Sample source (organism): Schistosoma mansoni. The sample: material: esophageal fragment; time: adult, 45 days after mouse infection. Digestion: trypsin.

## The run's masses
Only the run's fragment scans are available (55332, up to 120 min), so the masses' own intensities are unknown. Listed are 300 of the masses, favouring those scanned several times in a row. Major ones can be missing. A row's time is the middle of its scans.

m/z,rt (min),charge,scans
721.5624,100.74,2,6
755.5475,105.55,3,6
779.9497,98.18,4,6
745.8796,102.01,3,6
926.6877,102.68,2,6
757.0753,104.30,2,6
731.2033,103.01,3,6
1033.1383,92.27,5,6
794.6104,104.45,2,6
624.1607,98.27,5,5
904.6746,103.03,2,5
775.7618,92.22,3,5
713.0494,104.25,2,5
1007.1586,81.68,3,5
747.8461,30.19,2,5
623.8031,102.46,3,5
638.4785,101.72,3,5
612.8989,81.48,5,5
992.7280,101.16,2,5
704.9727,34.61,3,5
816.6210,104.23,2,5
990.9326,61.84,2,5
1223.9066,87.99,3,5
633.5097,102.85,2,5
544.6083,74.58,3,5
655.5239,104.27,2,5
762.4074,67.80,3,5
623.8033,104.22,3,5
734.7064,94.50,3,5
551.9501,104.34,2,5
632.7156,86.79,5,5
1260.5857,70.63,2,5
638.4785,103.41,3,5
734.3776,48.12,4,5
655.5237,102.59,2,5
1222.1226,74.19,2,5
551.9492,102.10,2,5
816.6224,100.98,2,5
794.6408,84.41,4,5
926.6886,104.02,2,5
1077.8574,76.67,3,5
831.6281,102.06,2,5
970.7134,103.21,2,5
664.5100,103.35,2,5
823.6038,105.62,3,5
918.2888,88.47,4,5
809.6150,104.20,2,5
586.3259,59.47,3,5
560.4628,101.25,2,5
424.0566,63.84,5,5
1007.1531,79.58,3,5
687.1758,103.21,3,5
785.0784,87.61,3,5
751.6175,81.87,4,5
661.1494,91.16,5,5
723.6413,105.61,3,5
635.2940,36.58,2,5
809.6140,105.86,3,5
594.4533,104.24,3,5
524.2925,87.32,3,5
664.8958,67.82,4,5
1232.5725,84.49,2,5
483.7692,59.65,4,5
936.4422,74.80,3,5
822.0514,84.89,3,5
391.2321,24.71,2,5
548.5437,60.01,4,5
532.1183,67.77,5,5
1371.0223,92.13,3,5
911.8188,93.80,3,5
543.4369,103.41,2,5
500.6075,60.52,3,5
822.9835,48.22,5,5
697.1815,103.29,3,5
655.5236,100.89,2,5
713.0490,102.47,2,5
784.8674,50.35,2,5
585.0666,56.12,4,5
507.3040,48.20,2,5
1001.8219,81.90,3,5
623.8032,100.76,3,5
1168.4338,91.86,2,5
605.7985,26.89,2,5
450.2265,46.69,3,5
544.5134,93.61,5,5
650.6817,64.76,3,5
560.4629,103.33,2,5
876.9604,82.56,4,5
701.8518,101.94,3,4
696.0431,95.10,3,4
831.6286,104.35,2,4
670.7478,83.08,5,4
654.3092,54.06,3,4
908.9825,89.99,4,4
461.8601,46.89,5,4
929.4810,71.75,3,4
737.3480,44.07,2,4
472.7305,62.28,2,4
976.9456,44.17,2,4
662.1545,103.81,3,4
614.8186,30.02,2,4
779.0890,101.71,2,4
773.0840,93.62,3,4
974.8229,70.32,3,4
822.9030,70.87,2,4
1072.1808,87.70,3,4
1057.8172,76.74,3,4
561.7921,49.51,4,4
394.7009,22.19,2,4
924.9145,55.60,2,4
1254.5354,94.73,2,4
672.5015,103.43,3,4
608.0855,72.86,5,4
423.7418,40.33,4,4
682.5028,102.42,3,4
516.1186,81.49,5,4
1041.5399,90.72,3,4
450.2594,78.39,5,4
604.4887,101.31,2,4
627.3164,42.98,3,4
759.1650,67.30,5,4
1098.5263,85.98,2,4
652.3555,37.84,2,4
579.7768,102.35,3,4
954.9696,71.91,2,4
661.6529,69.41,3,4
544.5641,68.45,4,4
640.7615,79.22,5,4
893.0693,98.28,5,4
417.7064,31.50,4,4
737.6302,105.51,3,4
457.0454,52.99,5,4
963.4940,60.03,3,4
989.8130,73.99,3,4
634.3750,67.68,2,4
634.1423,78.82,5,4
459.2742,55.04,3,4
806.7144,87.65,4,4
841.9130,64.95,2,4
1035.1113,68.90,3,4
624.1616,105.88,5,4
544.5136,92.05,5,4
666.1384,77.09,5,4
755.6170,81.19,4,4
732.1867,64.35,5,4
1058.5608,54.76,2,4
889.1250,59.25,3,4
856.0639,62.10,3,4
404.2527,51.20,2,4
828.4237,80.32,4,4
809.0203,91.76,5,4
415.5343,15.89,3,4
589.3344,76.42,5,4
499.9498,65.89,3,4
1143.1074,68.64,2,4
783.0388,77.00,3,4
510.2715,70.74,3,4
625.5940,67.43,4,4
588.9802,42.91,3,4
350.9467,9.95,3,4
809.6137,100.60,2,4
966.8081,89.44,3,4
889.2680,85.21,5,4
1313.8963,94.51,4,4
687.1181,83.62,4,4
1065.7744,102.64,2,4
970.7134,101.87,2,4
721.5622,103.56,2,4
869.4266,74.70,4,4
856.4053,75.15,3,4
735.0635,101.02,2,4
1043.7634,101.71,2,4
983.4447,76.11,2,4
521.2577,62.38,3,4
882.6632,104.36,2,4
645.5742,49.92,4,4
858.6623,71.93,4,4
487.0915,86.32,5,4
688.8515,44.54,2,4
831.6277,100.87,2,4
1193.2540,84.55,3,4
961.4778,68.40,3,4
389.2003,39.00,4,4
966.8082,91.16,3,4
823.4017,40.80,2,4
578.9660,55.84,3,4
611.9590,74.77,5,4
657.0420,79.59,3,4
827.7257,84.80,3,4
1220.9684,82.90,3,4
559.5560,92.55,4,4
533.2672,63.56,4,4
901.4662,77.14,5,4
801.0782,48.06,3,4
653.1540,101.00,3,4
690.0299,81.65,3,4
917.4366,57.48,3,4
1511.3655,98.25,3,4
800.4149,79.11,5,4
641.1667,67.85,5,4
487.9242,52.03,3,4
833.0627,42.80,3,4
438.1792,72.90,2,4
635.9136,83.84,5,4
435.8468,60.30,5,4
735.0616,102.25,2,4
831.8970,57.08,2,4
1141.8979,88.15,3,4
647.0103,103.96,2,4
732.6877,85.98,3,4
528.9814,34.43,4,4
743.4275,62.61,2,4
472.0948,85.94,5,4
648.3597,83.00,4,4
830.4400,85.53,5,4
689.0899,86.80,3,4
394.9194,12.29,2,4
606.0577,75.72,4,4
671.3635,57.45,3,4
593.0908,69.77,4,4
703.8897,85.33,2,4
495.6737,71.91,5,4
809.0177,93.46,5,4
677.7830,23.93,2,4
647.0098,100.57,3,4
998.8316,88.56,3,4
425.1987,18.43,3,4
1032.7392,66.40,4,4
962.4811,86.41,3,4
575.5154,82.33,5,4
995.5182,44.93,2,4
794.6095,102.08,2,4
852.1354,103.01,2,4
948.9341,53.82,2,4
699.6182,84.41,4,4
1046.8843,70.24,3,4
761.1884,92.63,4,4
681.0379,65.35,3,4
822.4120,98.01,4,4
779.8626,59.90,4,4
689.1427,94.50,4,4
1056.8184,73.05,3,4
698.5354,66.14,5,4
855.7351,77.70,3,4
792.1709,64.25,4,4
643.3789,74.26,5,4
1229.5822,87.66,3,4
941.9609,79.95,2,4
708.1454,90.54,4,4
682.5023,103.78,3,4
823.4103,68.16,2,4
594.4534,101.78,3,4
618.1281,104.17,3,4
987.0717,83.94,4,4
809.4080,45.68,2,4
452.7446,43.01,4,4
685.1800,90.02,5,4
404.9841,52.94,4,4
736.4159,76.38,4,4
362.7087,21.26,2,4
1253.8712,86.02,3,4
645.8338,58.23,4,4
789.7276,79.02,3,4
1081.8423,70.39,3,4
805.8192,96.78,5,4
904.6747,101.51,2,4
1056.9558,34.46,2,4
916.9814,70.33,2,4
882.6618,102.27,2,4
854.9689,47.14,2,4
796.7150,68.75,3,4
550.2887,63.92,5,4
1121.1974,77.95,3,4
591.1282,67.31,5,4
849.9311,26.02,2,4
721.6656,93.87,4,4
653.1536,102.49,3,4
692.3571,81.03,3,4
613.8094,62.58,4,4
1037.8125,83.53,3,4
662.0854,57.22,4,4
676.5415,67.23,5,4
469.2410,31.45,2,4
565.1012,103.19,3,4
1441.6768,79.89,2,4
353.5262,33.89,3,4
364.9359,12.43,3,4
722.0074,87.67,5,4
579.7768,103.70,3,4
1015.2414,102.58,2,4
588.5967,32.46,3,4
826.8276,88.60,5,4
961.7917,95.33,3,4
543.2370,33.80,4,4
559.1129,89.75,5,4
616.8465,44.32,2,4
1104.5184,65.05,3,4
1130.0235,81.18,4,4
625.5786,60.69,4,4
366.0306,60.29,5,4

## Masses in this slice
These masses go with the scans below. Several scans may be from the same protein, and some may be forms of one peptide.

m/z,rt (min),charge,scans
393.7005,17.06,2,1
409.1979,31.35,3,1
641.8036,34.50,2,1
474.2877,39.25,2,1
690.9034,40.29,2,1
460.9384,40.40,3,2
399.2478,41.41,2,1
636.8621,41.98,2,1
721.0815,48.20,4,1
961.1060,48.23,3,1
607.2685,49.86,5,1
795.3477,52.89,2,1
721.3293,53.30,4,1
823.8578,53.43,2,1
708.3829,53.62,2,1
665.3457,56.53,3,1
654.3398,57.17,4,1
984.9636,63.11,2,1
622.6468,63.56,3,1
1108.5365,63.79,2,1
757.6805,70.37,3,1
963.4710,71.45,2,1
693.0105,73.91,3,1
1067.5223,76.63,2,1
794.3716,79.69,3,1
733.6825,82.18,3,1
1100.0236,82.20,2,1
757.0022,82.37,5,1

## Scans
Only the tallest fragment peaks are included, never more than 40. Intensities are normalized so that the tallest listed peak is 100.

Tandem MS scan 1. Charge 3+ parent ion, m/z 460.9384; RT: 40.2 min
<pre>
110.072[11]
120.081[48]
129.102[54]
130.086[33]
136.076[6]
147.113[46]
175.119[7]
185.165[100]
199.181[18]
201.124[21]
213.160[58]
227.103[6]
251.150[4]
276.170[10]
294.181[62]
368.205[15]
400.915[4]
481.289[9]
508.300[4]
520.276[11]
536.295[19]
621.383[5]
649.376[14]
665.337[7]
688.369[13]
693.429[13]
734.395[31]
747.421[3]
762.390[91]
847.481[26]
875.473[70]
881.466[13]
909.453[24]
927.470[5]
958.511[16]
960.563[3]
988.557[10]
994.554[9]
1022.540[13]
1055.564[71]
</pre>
Shortlist:
1) VLLPNRPAPEFK	99%
Peaks accounted for: 147.113 -> y1; 294.181 -> y2; 520.276 -> y4; 688.369 -> y6; 958.511 -> y8; 1055.564 -> y9; 213.160 -> b2; 129.102 -> y1-H2O; 130.086 -> y1-NH3; 276.170 -> y2-H2O; 185.165 -> a2; 227.103 -> internal-PE; 368.205 -> internal-PNR; 481.289 -> internal-LPNR; 536.295 -> internal-PNRPA; 120.081 -> imm(F)

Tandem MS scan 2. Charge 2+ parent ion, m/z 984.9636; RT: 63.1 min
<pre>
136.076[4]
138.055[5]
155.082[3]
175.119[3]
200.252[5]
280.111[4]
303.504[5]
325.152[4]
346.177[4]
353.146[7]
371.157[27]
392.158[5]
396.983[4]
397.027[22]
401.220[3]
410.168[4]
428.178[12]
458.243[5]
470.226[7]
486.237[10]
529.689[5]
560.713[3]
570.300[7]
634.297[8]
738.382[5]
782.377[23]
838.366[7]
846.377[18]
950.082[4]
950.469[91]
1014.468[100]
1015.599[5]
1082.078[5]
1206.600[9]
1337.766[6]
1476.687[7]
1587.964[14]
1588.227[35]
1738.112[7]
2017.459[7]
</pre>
Shortlist:
1) (-17.03)-QGFLGPGTDVPAPDM(+15.99)GTGPR	90%
Peaks accounted for: 175.119 -> y1; 634.297 -> y6; 846.377 -> y8; 1014.468 -> y10; 486.237 -> b5; 570.300 -> y6-CH4SO; 782.377 -> y8-CH4SO; 950.469 -> y10-CH4SO; 838.366 -> b9-H2O; 458.243 -> a5; 371.157 -> internal-PGTD; 470.226 -> internal-PGTDV

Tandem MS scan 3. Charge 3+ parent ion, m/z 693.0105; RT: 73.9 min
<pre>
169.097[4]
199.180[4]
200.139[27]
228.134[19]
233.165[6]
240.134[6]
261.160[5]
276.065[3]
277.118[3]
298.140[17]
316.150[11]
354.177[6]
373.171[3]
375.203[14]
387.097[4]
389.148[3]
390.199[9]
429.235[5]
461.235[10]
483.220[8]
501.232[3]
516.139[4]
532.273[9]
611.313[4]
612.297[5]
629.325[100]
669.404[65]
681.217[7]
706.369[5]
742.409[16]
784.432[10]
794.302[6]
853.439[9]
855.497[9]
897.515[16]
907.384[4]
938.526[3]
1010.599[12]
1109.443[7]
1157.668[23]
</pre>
Shortlist:
1) DSLLFEEC(+57.02)DILIPAANEK	99%
Peaks accounted for: 390.199 -> y3; 461.235 -> y4; 532.273 -> y5; 629.325 -> y6; 742.409 -> y7; 855.497 -> y8; 316.150 -> b3; 429.235 -> b4; 1109.443 -> b9; 373.171 -> y3-NH3; 611.313 -> y6-H2O; 612.297 -> y6-NH3; 298.140 -> b3-H2O; 169.097 -> internal-PA; 233.165 -> internal-LF-CO; 240.134 -> internal-PAA; 261.160 -> internal-LF; 276.065 -> internal-C(+57.02)D; 277.118 -> internal-FE; 354.177 -> internal-PAAN; 389.148 -> internal-C(+57.02)DI; 483.220 -> internal-PAANE

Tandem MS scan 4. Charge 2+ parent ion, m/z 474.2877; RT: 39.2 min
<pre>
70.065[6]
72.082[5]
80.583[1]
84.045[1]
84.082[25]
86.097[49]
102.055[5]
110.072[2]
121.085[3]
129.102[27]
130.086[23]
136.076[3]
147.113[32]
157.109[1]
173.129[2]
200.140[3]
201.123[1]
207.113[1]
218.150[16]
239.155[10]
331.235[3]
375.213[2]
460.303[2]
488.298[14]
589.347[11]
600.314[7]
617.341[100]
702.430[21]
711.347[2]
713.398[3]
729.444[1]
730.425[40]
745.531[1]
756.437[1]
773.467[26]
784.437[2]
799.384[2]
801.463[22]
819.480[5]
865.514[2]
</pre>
Shortlist:
1) RFALELAK	99%
Peaks accounted for: 147.113 -> y1; 218.150 -> y2; 331.235 -> y3; 375.213 -> b3; 488.298 -> b4; 617.341 -> b5; 730.425 -> b6; 801.463 -> b7; 129.102 -> y1-H2O; 130.086 -> y1-NH3; 200.140 -> y2-H2O; 201.123 -> y2-NH3; 600.314 -> b5-NH3; 713.398 -> b6-NH3; 784.437 -> b7-NH3; 460.303 -> a4; 589.347 -> a5; 702.430 -> a6; 773.467 -> a7; 84.045 -> imm(E-H2O); 84.082 -> imm(K-NH3); 86.097 -> imm(L/I); 102.055 -> imm(E)

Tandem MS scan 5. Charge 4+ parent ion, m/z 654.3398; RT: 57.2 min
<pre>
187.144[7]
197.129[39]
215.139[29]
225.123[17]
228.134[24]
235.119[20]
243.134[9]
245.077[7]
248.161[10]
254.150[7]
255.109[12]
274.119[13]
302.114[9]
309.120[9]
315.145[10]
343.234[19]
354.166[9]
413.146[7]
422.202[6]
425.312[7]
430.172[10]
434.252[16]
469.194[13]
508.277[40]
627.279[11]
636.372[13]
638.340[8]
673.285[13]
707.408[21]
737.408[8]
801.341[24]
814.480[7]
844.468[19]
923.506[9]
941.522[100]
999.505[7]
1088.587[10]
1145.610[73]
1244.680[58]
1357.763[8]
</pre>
Shortlist:
1) ELEDWQIANGTIVGFPHAKPYTK	99%
Peaks accounted for: 248.161 -> y2; 508.277 -> y4; 636.372 -> y5; 707.408 -> y6; 844.468 -> y7; 941.522 -> y8; 1088.587 -> y9; 1145.610 -> y10; 1244.680 -> y11; 1357.763 -> y12; 243.134 -> b2; 673.285 -> b5; 801.341 -> b6; 923.506 -> y8-H2O; 225.123 -> b2-H2O; 354.166 -> b3-H2O; 469.194 -> b4-H2O; 215.139 -> a2; 235.119 -> internal-PH; 245.077 -> internal-ED; 274.119 -> internal-DW-CO; 302.114 -> internal-DW; 315.145 -> internal-WQ; 430.172 -> internal-DWQ; 434.252 -> internal-PHAK

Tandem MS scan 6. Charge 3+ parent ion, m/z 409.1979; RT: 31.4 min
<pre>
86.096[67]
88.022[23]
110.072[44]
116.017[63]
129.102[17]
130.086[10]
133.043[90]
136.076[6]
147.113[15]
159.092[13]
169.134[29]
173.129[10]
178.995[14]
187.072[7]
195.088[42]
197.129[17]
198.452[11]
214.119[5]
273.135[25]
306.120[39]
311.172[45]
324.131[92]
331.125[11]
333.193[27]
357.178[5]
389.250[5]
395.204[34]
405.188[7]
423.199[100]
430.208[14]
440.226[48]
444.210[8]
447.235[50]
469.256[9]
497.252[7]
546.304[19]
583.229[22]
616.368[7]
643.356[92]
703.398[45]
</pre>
Shortlist:
1) HGEVC(+57.02)PVNWK	99%
Peaks accounted for: 147.113 -> y1; 333.193 -> y2; 447.235 -> y3; 546.304 -> y4; 643.356 -> y5; 195.088 -> b2; 324.131 -> b3; 423.199 -> b4; 583.229 -> b5; 129.102 -> y1-H2O; 130.086 -> y1-NH3; 430.208 -> y3-NH3; 306.120 -> b3-H2O; 405.188 -> b4-H2O; 395.204 -> a4; 169.134 -> internal-PV-CO; 187.072 -> internal-GE; 197.129 -> internal-PV; 214.119 -> internal-VN; 311.172 -> internal-PVN; 497.252 -> internal-PVNW; 110.072 -> imm(H); 133.043 -> imm(C(cam)); 159.092 -> imm(W)

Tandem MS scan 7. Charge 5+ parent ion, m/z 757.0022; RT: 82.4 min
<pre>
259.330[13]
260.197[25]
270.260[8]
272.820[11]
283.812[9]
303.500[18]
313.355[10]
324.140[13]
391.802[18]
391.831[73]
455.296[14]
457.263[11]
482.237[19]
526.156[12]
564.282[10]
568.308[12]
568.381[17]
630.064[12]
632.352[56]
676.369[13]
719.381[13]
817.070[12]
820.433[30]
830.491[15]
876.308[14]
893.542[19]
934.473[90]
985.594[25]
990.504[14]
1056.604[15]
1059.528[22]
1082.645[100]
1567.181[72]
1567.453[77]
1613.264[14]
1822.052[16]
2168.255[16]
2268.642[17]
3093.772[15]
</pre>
Shortlist:
1) NKLVIPDLYLN(+0.98)AGGVTVSYFEWLKNLNHVSYGR	45%
2) NKLVIPDLYLNAGGVTVSYFEWLKNLNHVSYGR picked at isotope +1	15%
Either deamidation, or the instrument picked a heavier isotope.
Peaks accounted for, assuming the first: 482.237 -> y4; 1059.528 -> y9; 455.296 -> b4; 568.381 -> b5; 893.542 -> b8; 1056.604 -> b9

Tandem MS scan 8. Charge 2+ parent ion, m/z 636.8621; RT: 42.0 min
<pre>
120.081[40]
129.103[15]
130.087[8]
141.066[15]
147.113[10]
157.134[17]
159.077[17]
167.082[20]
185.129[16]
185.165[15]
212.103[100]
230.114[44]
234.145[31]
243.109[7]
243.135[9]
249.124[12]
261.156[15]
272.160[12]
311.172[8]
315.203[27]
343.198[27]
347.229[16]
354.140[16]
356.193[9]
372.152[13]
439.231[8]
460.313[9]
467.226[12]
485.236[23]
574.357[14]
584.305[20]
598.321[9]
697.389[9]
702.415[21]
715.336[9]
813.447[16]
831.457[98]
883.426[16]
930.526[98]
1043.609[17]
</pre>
Shortlist:
1) ASALVEQNLISK	99%
Peaks accounted for: 147.113 -> y1; 234.145 -> y2; 347.229 -> y3; 460.313 -> y4; 574.357 -> y5; 702.415 -> y6; 831.457 -> y7; 930.526 -> y8; 1043.609 -> y9; 159.077 -> b2; 230.114 -> b3; 343.198 -> b4; 129.103 -> y1-H2O; 130.087 -> y1-NH3; 813.447 -> y7-H2O; 141.066 -> b2-H2O; 212.103 -> b3-H2O; 315.203 -> a4; 157.134 -> internal-AL-CO; 185.129 -> internal-AL; 243.109 -> internal-QN; 272.160 -> internal-SAL; 354.140 -> internal-EQN-H2O; 356.193 -> internal-QNL; 372.152 -> internal-EQN; 485.236 -> internal-EQNL

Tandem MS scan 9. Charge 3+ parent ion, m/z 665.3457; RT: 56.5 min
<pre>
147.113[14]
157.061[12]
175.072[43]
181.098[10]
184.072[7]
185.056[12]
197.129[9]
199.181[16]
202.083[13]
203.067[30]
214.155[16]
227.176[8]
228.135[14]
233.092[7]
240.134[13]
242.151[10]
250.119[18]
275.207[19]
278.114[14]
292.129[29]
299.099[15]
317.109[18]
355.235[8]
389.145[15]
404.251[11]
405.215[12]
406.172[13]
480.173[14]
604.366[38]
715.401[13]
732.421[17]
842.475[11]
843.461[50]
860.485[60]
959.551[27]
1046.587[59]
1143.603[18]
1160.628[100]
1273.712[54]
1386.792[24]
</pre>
Shortlist:
1) DSNYQLLNSVQQSLEKK	99%
Peaks accounted for: 147.113 -> y1; 275.207 -> y2; 404.251 -> y3; 604.366 -> y5; 732.421 -> y6; 860.485 -> y7; 959.551 -> y8; 1046.587 -> y9; 1160.628 -> y10; 1273.712 -> y11; 1386.792 -> y12; 203.067 -> b2; 317.109 -> b3; 480.173 -> b4; 715.401 -> y6-NH3; 842.475 -> y7-H2O; 843.461 -> y7-NH3; 1143.603 -> y10-NH3; 185.056 -> b2-H2O; 299.099 -> b3-H2O; 175.072 -> a2; 184.072 -> internal-SN-H2O; 199.181 -> internal-LL-CO; 202.083 -> internal-SN; 214.155 -> internal-QL-CO; 227.176 -> internal-LL; 228.135 -> internal-LN; 242.151 -> internal-QL; 250.119 -> internal-NY-CO; 278.114 -> internal-NY; 292.129 -> internal-YQ; 355.235 -> internal-QLL; 405.215 -> internal-YQL; 406.172 -> internal-NYQ

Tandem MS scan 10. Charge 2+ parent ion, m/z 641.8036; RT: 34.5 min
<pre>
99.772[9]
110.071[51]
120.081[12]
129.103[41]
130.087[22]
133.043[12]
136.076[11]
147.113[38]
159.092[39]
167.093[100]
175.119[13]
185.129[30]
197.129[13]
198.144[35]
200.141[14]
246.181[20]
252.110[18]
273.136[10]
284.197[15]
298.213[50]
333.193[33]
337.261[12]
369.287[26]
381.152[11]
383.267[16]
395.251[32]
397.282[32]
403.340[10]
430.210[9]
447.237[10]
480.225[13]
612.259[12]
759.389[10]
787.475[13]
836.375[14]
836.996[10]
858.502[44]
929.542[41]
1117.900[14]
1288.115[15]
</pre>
Shortlist:
1) (+57.02)-HGEVC(+57.02)PVNWK	40%
2) H(+57.02)GEVC(+57.02)PVNWK	30%
The site of the modification is ambiguous.
Peaks accounted for, assuming the first: 147.113 -> y1; 333.193 -> y2; 447.237 -> y3; 252.110 -> b2; 381.152 -> b3; 480.225 -> b4; 836.375 -> b7; 129.103 -> y1-H2O; 130.087 -> y1-NH3; 430.210 -> y3-NH3; 167.093 -> a1; 110.071 -> imm(H); 133.043 -> imm(C(cam)); 159.092 -> imm(W)

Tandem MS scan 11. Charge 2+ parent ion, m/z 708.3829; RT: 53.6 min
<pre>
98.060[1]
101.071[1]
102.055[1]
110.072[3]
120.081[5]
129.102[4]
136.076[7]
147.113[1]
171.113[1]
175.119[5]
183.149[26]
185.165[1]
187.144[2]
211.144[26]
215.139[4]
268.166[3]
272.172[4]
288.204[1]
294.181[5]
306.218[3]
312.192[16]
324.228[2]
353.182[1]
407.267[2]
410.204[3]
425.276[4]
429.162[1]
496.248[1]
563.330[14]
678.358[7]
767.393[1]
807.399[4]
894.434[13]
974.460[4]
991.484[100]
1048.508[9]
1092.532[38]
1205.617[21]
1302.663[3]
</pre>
Shortlist:
1) IPITPSEDFQLR	99%
Peaks accounted for: 175.119 -> y1; 288.204 -> y2; 563.330 -> y4; 678.358 -> y5; 807.399 -> y6; 894.434 -> y7; 991.484 -> y8; 496.248 -> y8^2; 1092.532 -> y9; 1205.617 -> y10; 1302.663 -> y11; 211.144 -> b2; 324.228 -> b3; 425.276 -> b4; 974.460 -> y8-NH3; 306.218 -> b3-H2O; 407.267 -> b4-H2O; 183.149 -> a2; 187.144 -> internal-IT-CO; 215.139 -> internal-IT; 294.181 -> internal-PIT-H2O; 312.192 -> internal-PIT; 429.162 -> internal-PSED; 101.071 -> imm(Q); 102.055 -> imm(E); 120.081 -> imm(F)

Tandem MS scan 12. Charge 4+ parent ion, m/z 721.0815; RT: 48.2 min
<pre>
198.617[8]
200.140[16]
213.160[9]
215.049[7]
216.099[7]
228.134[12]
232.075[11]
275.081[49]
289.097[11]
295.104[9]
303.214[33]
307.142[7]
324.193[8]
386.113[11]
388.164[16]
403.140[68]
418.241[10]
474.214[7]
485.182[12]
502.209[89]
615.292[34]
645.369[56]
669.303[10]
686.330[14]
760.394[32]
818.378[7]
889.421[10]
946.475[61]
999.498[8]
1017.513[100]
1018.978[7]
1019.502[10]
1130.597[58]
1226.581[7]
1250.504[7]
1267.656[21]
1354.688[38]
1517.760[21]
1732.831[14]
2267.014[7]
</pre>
Shortlist:
1) NC(+57.02)QVIAC(+57.02)STDSQYSHLAWDNLDRK	99%
Peaks accounted for: 303.214 -> y2; 418.241 -> y3; 645.369 -> y5; 760.394 -> y6; 946.475 -> y7; 1017.513 -> y8; 1130.597 -> y9; 1267.656 -> y10; 1354.688 -> y11; 1517.760 -> y12; 1732.831 -> y14; 2267.014 -> y19; 275.081 -> b2; 403.140 -> b3; 502.209 -> b4; 615.292 -> b5; 686.330 -> b6; 999.498 -> y8-H2O; 386.113 -> b3-NH3; 485.182 -> b4-NH3; 669.303 -> b6-NH3; 474.214 -> a4; 200.140 -> internal-QV-CO; 213.160 -> internal-VI; 216.099 -> internal-SQ; 228.134 -> internal-QV; 232.075 -> internal-AC(+57.02); 289.097 -> internal-C(+57.02)Q; 388.164 -> internal-C(+57.02)QV

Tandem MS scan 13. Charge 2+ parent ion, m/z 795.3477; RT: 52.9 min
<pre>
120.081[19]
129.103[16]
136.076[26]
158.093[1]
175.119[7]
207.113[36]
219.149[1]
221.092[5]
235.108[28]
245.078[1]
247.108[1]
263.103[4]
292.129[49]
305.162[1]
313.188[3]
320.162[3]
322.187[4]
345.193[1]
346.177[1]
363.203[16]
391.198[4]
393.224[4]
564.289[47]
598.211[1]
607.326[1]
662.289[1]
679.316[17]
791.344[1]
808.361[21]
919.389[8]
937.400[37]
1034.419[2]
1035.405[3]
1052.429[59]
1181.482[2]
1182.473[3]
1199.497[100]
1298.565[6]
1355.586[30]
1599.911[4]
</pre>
Shortlist:
1) AYGVFDEEDGNAFR	99%
Peaks accounted for: 175.119 -> y1; 322.187 -> y2; 393.224 -> y3; 564.289 -> y5; 679.316 -> y6; 808.361 -> y7; 937.400 -> y8; 1052.429 -> y9; 1199.497 -> y10; 1298.565 -> y11; 1355.586 -> y12; 235.108 -> b2; 292.129 -> b3; 391.198 -> b4; 158.093 -> y1-NH3; 305.162 -> y2-NH3; 662.289 -> y6-NH3; 919.389 -> y8-H2O; 1034.419 -> y9-H2O; 1035.405 -> y9-NH3; 1181.482 -> y10-H2O; 1182.473 -> y10-NH3; 207.113 -> a2; 363.203 -> a4; 221.092 -> internal-YG; 245.078 -> internal-DE; 263.103 -> internal-FD; 320.162 -> internal-YGV; 120.081 -> imm(F); 136.076 -> imm(Y)

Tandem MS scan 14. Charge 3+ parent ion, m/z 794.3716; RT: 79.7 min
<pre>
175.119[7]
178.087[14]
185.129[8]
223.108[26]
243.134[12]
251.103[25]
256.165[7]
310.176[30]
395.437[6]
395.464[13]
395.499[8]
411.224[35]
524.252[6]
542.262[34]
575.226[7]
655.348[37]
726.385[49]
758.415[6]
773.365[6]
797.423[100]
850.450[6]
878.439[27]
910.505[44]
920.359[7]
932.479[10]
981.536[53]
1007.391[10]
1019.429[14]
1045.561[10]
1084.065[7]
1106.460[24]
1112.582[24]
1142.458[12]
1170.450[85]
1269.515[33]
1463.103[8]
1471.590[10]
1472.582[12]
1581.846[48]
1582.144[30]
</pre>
Shortlist:
1) YSMDVC(+57.02)REEVMALAALMTYK	99%
Peaks accounted for: 310.176 -> y2; 411.224 -> y3; 542.262 -> y4; 655.348 -> y5; 726.385 -> y6; 797.423 -> y7; 910.505 -> y8; 981.536 -> y9; 1112.582 -> y10; 251.103 -> b2; 1170.450 -> b9; 1269.515 -> b10; 1471.590 -> b12; 524.252 -> y4-H2O; 223.108 -> a2; 1142.458 -> a9; 185.129 -> internal-AL; 256.165 -> internal-ALA; 575.226 -> internal-C(+57.02)REE; 1472.582 -> b12 iso1

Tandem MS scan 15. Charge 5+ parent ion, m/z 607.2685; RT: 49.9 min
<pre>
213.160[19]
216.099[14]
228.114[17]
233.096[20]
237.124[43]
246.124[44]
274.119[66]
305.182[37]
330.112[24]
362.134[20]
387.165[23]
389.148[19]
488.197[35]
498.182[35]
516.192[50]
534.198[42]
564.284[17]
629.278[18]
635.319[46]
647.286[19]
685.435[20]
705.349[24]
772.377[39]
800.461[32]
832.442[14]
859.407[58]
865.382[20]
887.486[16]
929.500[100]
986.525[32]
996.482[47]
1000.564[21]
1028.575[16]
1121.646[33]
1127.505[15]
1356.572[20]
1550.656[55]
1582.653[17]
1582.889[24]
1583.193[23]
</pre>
Shortlist:
1) EMSWIADTYANTVGHNDMHSHAC(+57.02)VTGK	90%
Peaks accounted for: 305.182 -> y3; 564.284 -> y5; 635.319 -> y6; 772.377 -> y7; 859.407 -> y8; 996.482 -> y9; 1127.505 -> y10; 1356.572 -> y12; 1550.656 -> y14; 534.198 -> b4; 647.286 -> b5; 330.112 -> b3-H2O; 516.192 -> b4-H2O; 629.278 -> b5-H2O; 233.096 -> a2; 216.099 -> internal-NT; 246.124 -> internal-SW-CO; 274.119 -> internal-SW
Probable co-eluting peptide: SIHHMVC(+57.02)MC(+57.02)LDIPDEEIKAK (4+, m/z 607.29): 705.349 -> b6; 832.442 -> y7; 865.382 -> b7; 929.500 -> y8

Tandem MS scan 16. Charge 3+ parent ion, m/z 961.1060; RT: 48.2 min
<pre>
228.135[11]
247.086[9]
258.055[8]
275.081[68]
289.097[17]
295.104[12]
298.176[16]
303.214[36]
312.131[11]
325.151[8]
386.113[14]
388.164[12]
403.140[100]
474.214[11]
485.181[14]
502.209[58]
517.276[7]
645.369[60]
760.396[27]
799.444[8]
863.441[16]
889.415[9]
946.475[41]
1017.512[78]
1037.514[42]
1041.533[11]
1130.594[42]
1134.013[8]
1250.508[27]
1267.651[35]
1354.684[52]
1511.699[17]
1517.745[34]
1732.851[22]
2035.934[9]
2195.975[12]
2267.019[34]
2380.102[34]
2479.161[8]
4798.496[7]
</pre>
Same neutral mass as scan 12, at another charge and at about the same time. The peaks in common include scan 12's y7, y8, y9, y10, y11, y12, y14 and y19.
Shortlist:
1) NC(+57.02)QVIAC(+57.02)STDSQYSHLAWDNLDRK	99%
Peaks accounted for: 303.214 -> y2; 645.369 -> y5; 760.396 -> y6; 946.475 -> y7; 1017.512 -> y8; 1130.594 -> y9; 1267.651 -> y10; 1354.684 -> y11; 1517.745 -> y12; 1732.851 -> y14; 2035.934 -> y17; 2195.975 -> y18; 2267.019 -> y19; 1134.013 -> y19^2; 2380.102 -> y20; 2479.161 -> y21; 275.081 -> b2; 403.140 -> b3; 502.209 -> b4; 258.055 -> b2-NH3; 386.113 -> b3-NH3; 485.181 -> b4-NH3; 247.086 -> a2; 474.214 -> a4; 228.135 -> internal-QV; 289.097 -> internal-C(+57.02)Q; 388.164 -> internal-C(+57.02)QV

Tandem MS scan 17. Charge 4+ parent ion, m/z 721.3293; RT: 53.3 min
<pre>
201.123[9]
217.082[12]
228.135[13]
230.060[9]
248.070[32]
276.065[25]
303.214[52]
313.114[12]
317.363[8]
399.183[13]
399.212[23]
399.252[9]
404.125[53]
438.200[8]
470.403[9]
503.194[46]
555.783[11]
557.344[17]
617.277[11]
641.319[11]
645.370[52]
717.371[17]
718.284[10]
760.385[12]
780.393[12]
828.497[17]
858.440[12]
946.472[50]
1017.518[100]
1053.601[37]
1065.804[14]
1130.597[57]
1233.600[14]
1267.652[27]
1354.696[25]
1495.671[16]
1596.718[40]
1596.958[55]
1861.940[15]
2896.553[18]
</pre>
Compared with scan 12, this peptide measures about 0.99 Da heavier. The peaks in common include scan 12's y2, y5, y7, y8, y9, y10 and y11. Moved by the same mass: scan 12's b2 to 276.065, b3 to 404.125, b4 to 503.194.
Shortlist:
1) N(+0.98)C(+57.02)QVIAC(+57.02)STDSQYSHLAWDNLDRK	90%
Peaks accounted for: 303.214 -> y2; 645.370 -> y5; 946.472 -> y7; 1017.518 -> y8; 1130.597 -> y9; 1267.652 -> y10; 1354.696 -> y11; 276.065 -> b2; 404.125 -> b3; 503.194 -> b4; 248.070 -> a2; 217.082 -> internal-TD; 228.135 -> internal-QV

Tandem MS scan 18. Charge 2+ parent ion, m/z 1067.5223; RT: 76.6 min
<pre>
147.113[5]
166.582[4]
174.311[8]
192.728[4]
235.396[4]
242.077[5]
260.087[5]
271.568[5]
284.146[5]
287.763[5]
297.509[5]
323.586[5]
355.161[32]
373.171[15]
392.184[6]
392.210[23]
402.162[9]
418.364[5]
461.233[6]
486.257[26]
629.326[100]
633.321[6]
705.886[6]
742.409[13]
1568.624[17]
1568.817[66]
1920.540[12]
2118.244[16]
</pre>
Shortlist:
1) (+57.02)-DSLLFEEC(+57.02)DILIPAANEK	40%
Peaks accounted for: 147.113 -> y1; 461.233 -> y4; 629.326 -> y6; 742.409 -> y7; 260.087 -> b2; 373.171 -> b3; 486.257 -> b4; 633.321 -> b5; 242.077 -> b2-H2O; 355.161 -> b3-H2O

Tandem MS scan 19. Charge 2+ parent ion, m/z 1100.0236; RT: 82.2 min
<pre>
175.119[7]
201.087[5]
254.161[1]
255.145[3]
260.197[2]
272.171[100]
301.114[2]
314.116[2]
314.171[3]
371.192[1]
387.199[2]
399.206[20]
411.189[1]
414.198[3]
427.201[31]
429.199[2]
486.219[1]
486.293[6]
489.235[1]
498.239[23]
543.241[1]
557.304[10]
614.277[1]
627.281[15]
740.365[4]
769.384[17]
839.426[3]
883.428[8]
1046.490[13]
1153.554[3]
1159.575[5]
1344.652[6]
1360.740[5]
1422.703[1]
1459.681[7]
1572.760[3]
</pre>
Shortlist:
1) C(+39.99)IGIAEIDGQIYNPDGIDPR	70%
Peaks accounted for: 175.119 -> y1; 272.171 -> y2; 387.199 -> y3; 557.304 -> y5; 769.384 -> y7; 883.428 -> y8; 1046.490 -> y9; 1159.575 -> y10; 1344.652 -> y12; 1459.681 -> y13; 1572.760 -> y14; 314.116 -> b3; 427.201 -> b4; 498.239 -> b5; 627.281 -> b6; 740.365 -> b7; 1153.554 -> b11; 254.161 -> y2-H2O; 255.145 -> y2-NH3; 399.206 -> a4; 201.087 -> internal-AE; 301.114 -> internal-DGQ; 314.171 -> internal-IAE; 371.192 -> internal-GIAE; 414.198 -> internal-IDGQ; 429.199 -> internal-AEID

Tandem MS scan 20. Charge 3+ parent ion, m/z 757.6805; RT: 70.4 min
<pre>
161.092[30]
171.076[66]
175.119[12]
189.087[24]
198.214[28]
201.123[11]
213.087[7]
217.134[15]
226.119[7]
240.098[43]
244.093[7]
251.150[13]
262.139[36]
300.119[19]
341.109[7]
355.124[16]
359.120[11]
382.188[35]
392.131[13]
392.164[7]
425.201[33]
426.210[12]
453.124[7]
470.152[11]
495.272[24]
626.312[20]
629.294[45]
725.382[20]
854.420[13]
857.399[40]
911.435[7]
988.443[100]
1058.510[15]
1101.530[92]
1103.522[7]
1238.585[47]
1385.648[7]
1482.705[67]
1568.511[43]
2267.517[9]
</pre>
Shortlist:
1) STEQDDIPFHLMVEGFYDK	99%
Peaks accounted for: 262.139 -> y2; 425.201 -> y3; 629.294 -> y5; 857.399 -> y7; 988.443 -> y8; 1101.530 -> y9; 1238.585 -> y10; 1385.648 -> y11; 1482.705 -> y12; 189.087 -> b2; 171.076 -> b2-H2O; 300.119 -> b3-H2O; 161.092 -> a2; 244.093 -> internal-QD; 251.150 -> internal-HL; 359.120 -> internal-QDD; 382.188 -> internal-PFH; 495.272 -> internal-IPFH; 626.312 -> internal-PFHLM; 725.382 -> internal-PFHLMV

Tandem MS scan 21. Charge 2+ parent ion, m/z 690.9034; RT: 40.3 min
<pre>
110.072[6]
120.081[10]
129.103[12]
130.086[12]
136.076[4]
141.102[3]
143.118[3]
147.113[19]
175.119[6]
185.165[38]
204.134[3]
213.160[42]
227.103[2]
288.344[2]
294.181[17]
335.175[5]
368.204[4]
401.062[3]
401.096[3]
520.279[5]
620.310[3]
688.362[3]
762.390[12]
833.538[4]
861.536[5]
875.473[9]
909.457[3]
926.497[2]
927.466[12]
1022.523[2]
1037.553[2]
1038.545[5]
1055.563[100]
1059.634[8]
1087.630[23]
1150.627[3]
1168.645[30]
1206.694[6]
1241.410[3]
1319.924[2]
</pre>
The same neutral mass as scan 1, at another charge and at about the same time. The peaks in common include scan 1's b2, y1, y2, y4, y6 and y9.
Shortlist:
1) VLLPNRPAPEFK	99%
Peaks accounted for: 147.113 -> y1; 294.181 -> y2; 520.279 -> y4; 688.362 -> y6; 1055.563 -> y9; 1168.645 -> y10; 213.160 -> b2; 861.536 -> b8; 1087.630 -> b10; 129.103 -> y1-H2O; 130.086 -> y1-NH3; 1037.553 -> y9-H2O; 1038.545 -> y9-NH3; 1150.627 -> y10-H2O; 185.165 -> a2; 833.538 -> a8; 1059.634 -> a10; 227.103 -> internal-PE; 368.204 -> internal-PNR; 120.081 -> imm(F)

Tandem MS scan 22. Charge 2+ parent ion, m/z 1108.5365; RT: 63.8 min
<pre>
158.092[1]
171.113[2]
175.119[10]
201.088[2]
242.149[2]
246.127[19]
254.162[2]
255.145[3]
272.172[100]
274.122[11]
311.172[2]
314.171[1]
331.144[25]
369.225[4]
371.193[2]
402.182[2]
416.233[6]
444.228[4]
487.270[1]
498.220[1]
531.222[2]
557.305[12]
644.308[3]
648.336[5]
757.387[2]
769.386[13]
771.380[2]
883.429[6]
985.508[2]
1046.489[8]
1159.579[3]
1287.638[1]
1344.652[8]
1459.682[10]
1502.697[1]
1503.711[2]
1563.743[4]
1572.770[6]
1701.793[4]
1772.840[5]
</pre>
Shortlist:
1) C(+57.02)IGIAEIDGQIYNPDGIDPR	99%
Peaks accounted for: 175.119 -> y1; 272.172 -> y2; 557.305 -> y5; 769.386 -> y7; 883.429 -> y8; 1046.489 -> y9; 1159.579 -> y10; 1287.638 -> y11; 1344.652 -> y12; 1459.682 -> y13; 1572.770 -> y14; 1701.793 -> y15; 1772.840 -> y16; 274.122 -> b2; 331.144 -> b3; 444.228 -> b4; 644.308 -> b6; 757.387 -> b7; 158.092 -> y1-NH3; 254.162 -> y2-H2O; 255.145 -> y2-NH3; 246.127 -> a2; 416.233 -> a4; 171.113 -> internal-IG; 201.088 -> internal-AE; 242.149 -> internal-QI; 314.171 -> internal-IAE; 371.193 -> internal-GIAE; 498.220 -> internal-PDGID

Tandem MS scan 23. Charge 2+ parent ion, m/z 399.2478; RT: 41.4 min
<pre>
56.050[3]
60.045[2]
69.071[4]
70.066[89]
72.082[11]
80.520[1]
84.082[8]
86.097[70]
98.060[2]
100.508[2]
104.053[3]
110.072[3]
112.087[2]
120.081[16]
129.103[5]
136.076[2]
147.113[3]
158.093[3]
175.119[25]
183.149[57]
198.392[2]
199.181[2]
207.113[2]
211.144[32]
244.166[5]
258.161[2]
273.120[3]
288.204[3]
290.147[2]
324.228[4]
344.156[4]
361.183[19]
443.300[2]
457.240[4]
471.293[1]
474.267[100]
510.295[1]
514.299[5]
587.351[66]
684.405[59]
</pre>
Shortlist:
1) IPLLADR	99%
Peaks accounted for: 175.119 -> y1; 290.147 -> y2; 361.183 -> y3; 474.267 -> y4; 587.351 -> y5; 684.405 -> y6; 211.144 -> b2; 324.228 -> b3; 158.093 -> y1-NH3; 273.120 -> y2-NH3; 344.156 -> y3-NH3; 457.240 -> y4-NH3; 183.149 -> a2; 510.295 -> internal-PLLAD; 70.066 -> imm(P); 86.097 -> imm(L/I); 112.087 -> imm(R-NH3)

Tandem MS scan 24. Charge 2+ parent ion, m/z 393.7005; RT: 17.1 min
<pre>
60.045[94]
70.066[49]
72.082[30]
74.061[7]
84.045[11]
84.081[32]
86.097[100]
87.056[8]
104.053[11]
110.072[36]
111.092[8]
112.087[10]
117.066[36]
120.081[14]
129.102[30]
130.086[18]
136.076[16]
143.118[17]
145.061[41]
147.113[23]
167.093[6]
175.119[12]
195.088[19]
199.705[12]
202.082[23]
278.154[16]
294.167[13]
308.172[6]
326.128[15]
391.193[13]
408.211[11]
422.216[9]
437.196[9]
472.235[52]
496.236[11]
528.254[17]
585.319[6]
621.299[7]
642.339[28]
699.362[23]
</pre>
Shortlist:
1) SGGLGHMK	99%
Peaks accounted for: 147.113 -> y1; 278.154 -> y2; 472.235 -> y4; 585.319 -> y5; 642.339 -> y6; 699.362 -> y7; 145.061 -> b2; 202.082 -> b3; 129.102 -> y1-H2O; 130.086 -> y1-NH3; 60.045 -> a1; 117.066 -> a2; 167.093 -> internal-GH-CO; 195.088 -> internal-GH; 308.172 -> internal-LGH; 326.128 -> internal-GHM; 84.081 -> imm(K-NH3); 86.097 -> imm(L/I); 104.053 -> imm(M); 110.072 -> imm(H)

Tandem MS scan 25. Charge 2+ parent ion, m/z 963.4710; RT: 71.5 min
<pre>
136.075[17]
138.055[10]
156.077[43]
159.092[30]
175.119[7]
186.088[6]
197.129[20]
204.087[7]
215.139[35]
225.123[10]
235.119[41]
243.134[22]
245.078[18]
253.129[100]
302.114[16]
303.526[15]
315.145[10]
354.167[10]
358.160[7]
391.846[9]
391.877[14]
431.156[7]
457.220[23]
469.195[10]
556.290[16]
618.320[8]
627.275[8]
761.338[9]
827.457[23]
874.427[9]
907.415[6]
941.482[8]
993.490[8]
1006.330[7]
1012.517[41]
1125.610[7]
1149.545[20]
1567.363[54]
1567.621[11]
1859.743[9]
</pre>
Against scan 5, the neutral mass is about 688.40 Da lighter. The peaks in common include scan 5's b2. Shifted by that mass: scan 5's y10 to 457.220 (y4 here), y11 to 556.290 (y5 here).
Shortlist:
1) ELEDWQIANGTIVGFPH	99%
Peaks accounted for: 156.077 -> y1; 253.129 -> y2; 457.220 -> y4; 556.290 -> y5; 827.457 -> y8; 941.482 -> y9; 1012.517 -> y10; 1125.610 -> y11; 243.134 -> b2; 235.119 -> y2-H2O; 618.320 -> y12-H2O^2; 225.123 -> b2-H2O; 354.167 -> b3-H2O; 469.195 -> b4-H2O; 215.139 -> a2; 186.088 -> internal-AN; 245.078 -> internal-ED; 302.114 -> internal-DW; 315.145 -> internal-WQ; 358.160 -> internal-LED; 431.156 -> internal-EDW; 159.092 -> imm(W)

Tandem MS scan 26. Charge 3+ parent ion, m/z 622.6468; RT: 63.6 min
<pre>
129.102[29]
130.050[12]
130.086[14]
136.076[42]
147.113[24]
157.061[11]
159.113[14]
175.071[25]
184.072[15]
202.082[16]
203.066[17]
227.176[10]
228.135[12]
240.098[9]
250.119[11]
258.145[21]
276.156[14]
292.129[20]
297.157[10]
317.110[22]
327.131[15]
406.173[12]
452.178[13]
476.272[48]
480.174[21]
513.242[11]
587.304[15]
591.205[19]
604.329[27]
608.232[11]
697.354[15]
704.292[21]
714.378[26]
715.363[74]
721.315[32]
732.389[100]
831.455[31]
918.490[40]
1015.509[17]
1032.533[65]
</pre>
Compared with scan 9, this peptide measures about 128.10 Da lighter. Recurring here: that scan's b2, b3, b4 and y1. Shifted by that mass: that scan's y3 to 276.156 (y2 here), y5 to 476.272 (y4 here), y6 to 604.329 (y5 here), y7 to 732.389 (y6 here), y8 to 831.455 (y7 here).
Shortlist:
1) DSNYQLLNSVQQSLEK	99%
Peaks accounted for: 147.113 -> y1; 276.156 -> y2; 476.272 -> y4; 604.329 -> y5; 732.389 -> y6; 831.455 -> y7; 918.490 -> y8; 1032.533 -> y9; 203.066 -> b2; 317.110 -> b3; 480.174 -> b4; 608.232 -> b5; 721.315 -> b6; 129.102 -> y1-H2O; 130.086 -> y1-NH3; 258.145 -> y2-H2O; 587.304 -> y5-NH3; 714.378 -> y6-H2O; 715.363 -> y6-NH3; 1015.509 -> y9-NH3; 591.205 -> b5-NH3; 704.292 -> b6-NH3; 175.071 -> a2; 452.178 -> a4; 184.072 -> internal-SN-H2O; 202.082 -> internal-SN; 227.176 -> internal-LL; 228.135 -> internal-LN; 292.129 -> internal-YQ; 406.173 -> internal-NYQ; 136.076 -> imm(Y)

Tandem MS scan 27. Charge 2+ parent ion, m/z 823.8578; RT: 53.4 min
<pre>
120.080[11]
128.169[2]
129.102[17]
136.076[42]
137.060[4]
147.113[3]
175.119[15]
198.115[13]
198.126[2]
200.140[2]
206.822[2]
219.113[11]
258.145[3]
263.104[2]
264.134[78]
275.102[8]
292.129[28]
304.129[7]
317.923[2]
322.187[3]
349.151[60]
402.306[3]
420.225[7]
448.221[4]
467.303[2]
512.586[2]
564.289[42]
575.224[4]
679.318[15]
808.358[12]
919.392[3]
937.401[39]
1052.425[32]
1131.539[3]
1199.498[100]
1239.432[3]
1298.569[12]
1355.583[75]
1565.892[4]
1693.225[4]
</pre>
Compared with scan 13, this peptide measures about 57.02 Da heavier. The peaks in common include that scan's y5, y6, y7, y8, y9, y10, y11 and y12. Shifted by that mass: that scan's b2 to 292.129, b3 to 349.151, b4 to 448.221.
Shortlist:
1) (+57.02)-AYGVFDEEDGNAFR	55%
Peaks accounted for: 175.119 -> y1; 322.187 -> y2; 564.289 -> y5; 679.318 -> y6; 808.358 -> y7; 937.401 -> y8; 1052.425 -> y9; 1199.498 -> y10; 1298.569 -> y11; 1355.583 -> y12; 292.129 -> b2; 349.151 -> b3; 448.221 -> b4; 919.392 -> y8-H2O; 264.134 -> a2; 420.225 -> a4; 219.113 -> internal-AF; 263.104 -> internal-FD; 120.080 -> imm(F); 136.076 -> imm(Y)

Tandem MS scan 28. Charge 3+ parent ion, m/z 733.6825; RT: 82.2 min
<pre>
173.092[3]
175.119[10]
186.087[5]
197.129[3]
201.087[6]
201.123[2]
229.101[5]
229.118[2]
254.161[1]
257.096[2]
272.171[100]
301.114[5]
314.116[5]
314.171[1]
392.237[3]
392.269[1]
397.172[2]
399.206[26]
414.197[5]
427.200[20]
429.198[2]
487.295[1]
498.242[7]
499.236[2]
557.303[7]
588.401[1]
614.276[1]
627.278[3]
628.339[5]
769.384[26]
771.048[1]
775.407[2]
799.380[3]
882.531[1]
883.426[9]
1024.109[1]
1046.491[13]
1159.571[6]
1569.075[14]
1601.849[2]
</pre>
Relative to scan 22, this peptide measures about 17.03 Da lighter. The peaks in common include that scan's y1, y2, y5, y7, y8, y9 and y10. Moved by the same mass: that scan's b2 to 257.096, b3 to 314.116, b4 to 427.200, b6 to 627.278.
Shortlist:
1) C(+39.99)IGIAEIDGQIYNPDGIDPR	75%
Peaks accounted for: 175.119 -> y1; 272.171 -> y2; 557.303 -> y5; 769.384 -> y7; 883.426 -> y8; 1046.491 -> y9; 1159.571 -> y10; 257.096 -> b2; 314.116 -> b3; 427.200 -> b4; 498.242 -> b5; 627.278 -> b6; 254.161 -> y2-H2O; 229.101 -> a2; 399.206 -> a4; 173.092 -> internal-AE-CO; 186.087 -> internal-GQ; 201.087 -> internal-AE; 201.123 -> internal-ID-CO; 229.118 -> internal-ID; 301.114 -> internal-DGQ; 314.171 -> internal-IAE; 414.197 -> internal-IDGQ; 429.198 -> internal-AEID

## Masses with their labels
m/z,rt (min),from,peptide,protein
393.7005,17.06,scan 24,SGGLGHMK,TPx-1
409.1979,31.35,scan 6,HGEVC(+57.02)PVNWK,TPx-1
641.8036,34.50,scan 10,(+57.02)-HGEVC(+57.02)PVNWK (only a guess),"TPx-1, if the peptide is right"
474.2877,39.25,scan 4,RFALELAK,Glutamate dehydrogenase (G4LYZ1)
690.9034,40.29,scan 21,VLLPNRPAPEFK,TPx-1
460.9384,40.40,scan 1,VLLPNRPAPEFK,TPx-1
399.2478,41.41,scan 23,IPLLADR,TPx-1
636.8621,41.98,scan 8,ASALVEQNLISK,Glutamate dehydrogenase (G4LYZ1)
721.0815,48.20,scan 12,NC(+57.02)QVIAC(+57.02)STDSQYSHLAWDNLDRK,TPx-1
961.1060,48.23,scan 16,NC(+57.02)QVIAC(+57.02)STDSQYSHLAWDNLDRK,TPx-1
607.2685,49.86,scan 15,EMSWIADTYANTVGHNDMHSHAC(+57.02)VTGK,Glutamate dehydrogenase (G4LYZ1)
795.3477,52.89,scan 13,AYGVFDEEDGNAFR,TPx-1
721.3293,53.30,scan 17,N(+0.98)C(+57.02)QVIAC(+57.02)STDSQYSHLAWDNLDRK,TPx-1
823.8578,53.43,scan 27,(+57.02)-AYGVFDEEDGNAFR (uncertain),"TPx-1, if the peptide is right"
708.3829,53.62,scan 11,IPITPSEDFQLR,Glutamate dehydrogenase (G4LYZ1)
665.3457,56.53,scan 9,DSNYQLLNSVQQSLEKK,Glutamate dehydrogenase (G4LYZ1)
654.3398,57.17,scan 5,ELEDWQIANGTIVGFPHAKPYTK,Glutamate dehydrogenase (G4LYZ1)
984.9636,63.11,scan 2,(-17.03)-QGFLGPGTDVPAPDM(+15.99)GTGPR,Glutamate dehydrogenase (G4LYZ1)
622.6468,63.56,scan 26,DSNYQLLNSVQQSLEK,Glutamate dehydrogenase (G4LYZ1)
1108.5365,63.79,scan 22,C(+57.02)IGIAEIDGQIYNPDGIDPR,Glutamate dehydrogenase (G4LYZ1)
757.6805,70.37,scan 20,STEQDDIPFHLMVEGFYDK,Glutamate dehydrogenase (G4LYZ1)
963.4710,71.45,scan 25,ELEDWQIANGTIVGFPH,Glutamate dehydrogenase (G4LYZ1)
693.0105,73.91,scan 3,DSLLFEEC(+57.02)DILIPAANEK,Glutamate dehydrogenase (G4LYZ1)
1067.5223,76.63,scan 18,(+57.02)-DSLLFEEC(+57.02)DILIPAANEK (only a guess),"Glutamate dehydrogenase (G4LYZ1), if the peptide is right"
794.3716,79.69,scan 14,YSMDVC(+57.02)REEVMALAALMTYK,Glutamate dehydrogenase (G4LYZ1)
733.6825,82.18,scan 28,C(+39.99)IGIAEIDGQIYNPDGIDPR (uncertain),"Glutamate dehydrogenase (G4LYZ1), if the peptide is right"
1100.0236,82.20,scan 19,C(+39.99)IGIAEIDGQIYNPDGIDPR (uncertain),"Glutamate dehydrogenase (G4LYZ1), if the peptide is right"
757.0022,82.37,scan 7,NKLVIPDLYLN(+0.98)AGGVTVSYFEWLKNLNHVSYGR (only a guess),"Glutamate dehydrogenase (G4LYZ1), if the peptide is right"

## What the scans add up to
- Scans 1, 6, 12, 13, 16, 17, 21, 23 and 24: 6 peptides of Thioredoxin peroxidase (TPx-1, O97161). These scans cover residues 2-13, 66-104, 111-124 and 165-174 of its 185 residues. Scans 10 and 27 may belong here too.
- Scans 2, 3, 4, 5, 8, 9, 11, 14, 15, 20, 22, 25 and 26: 13 peptides of Glutamate dehydrogenase (G4LYZ1). These scans cover residues 33-63, 127-146, 179-233, 302-362, 437-453 and 458-469 of its 473 residues. Scans 7, 18, 19 and 28 may belong here too.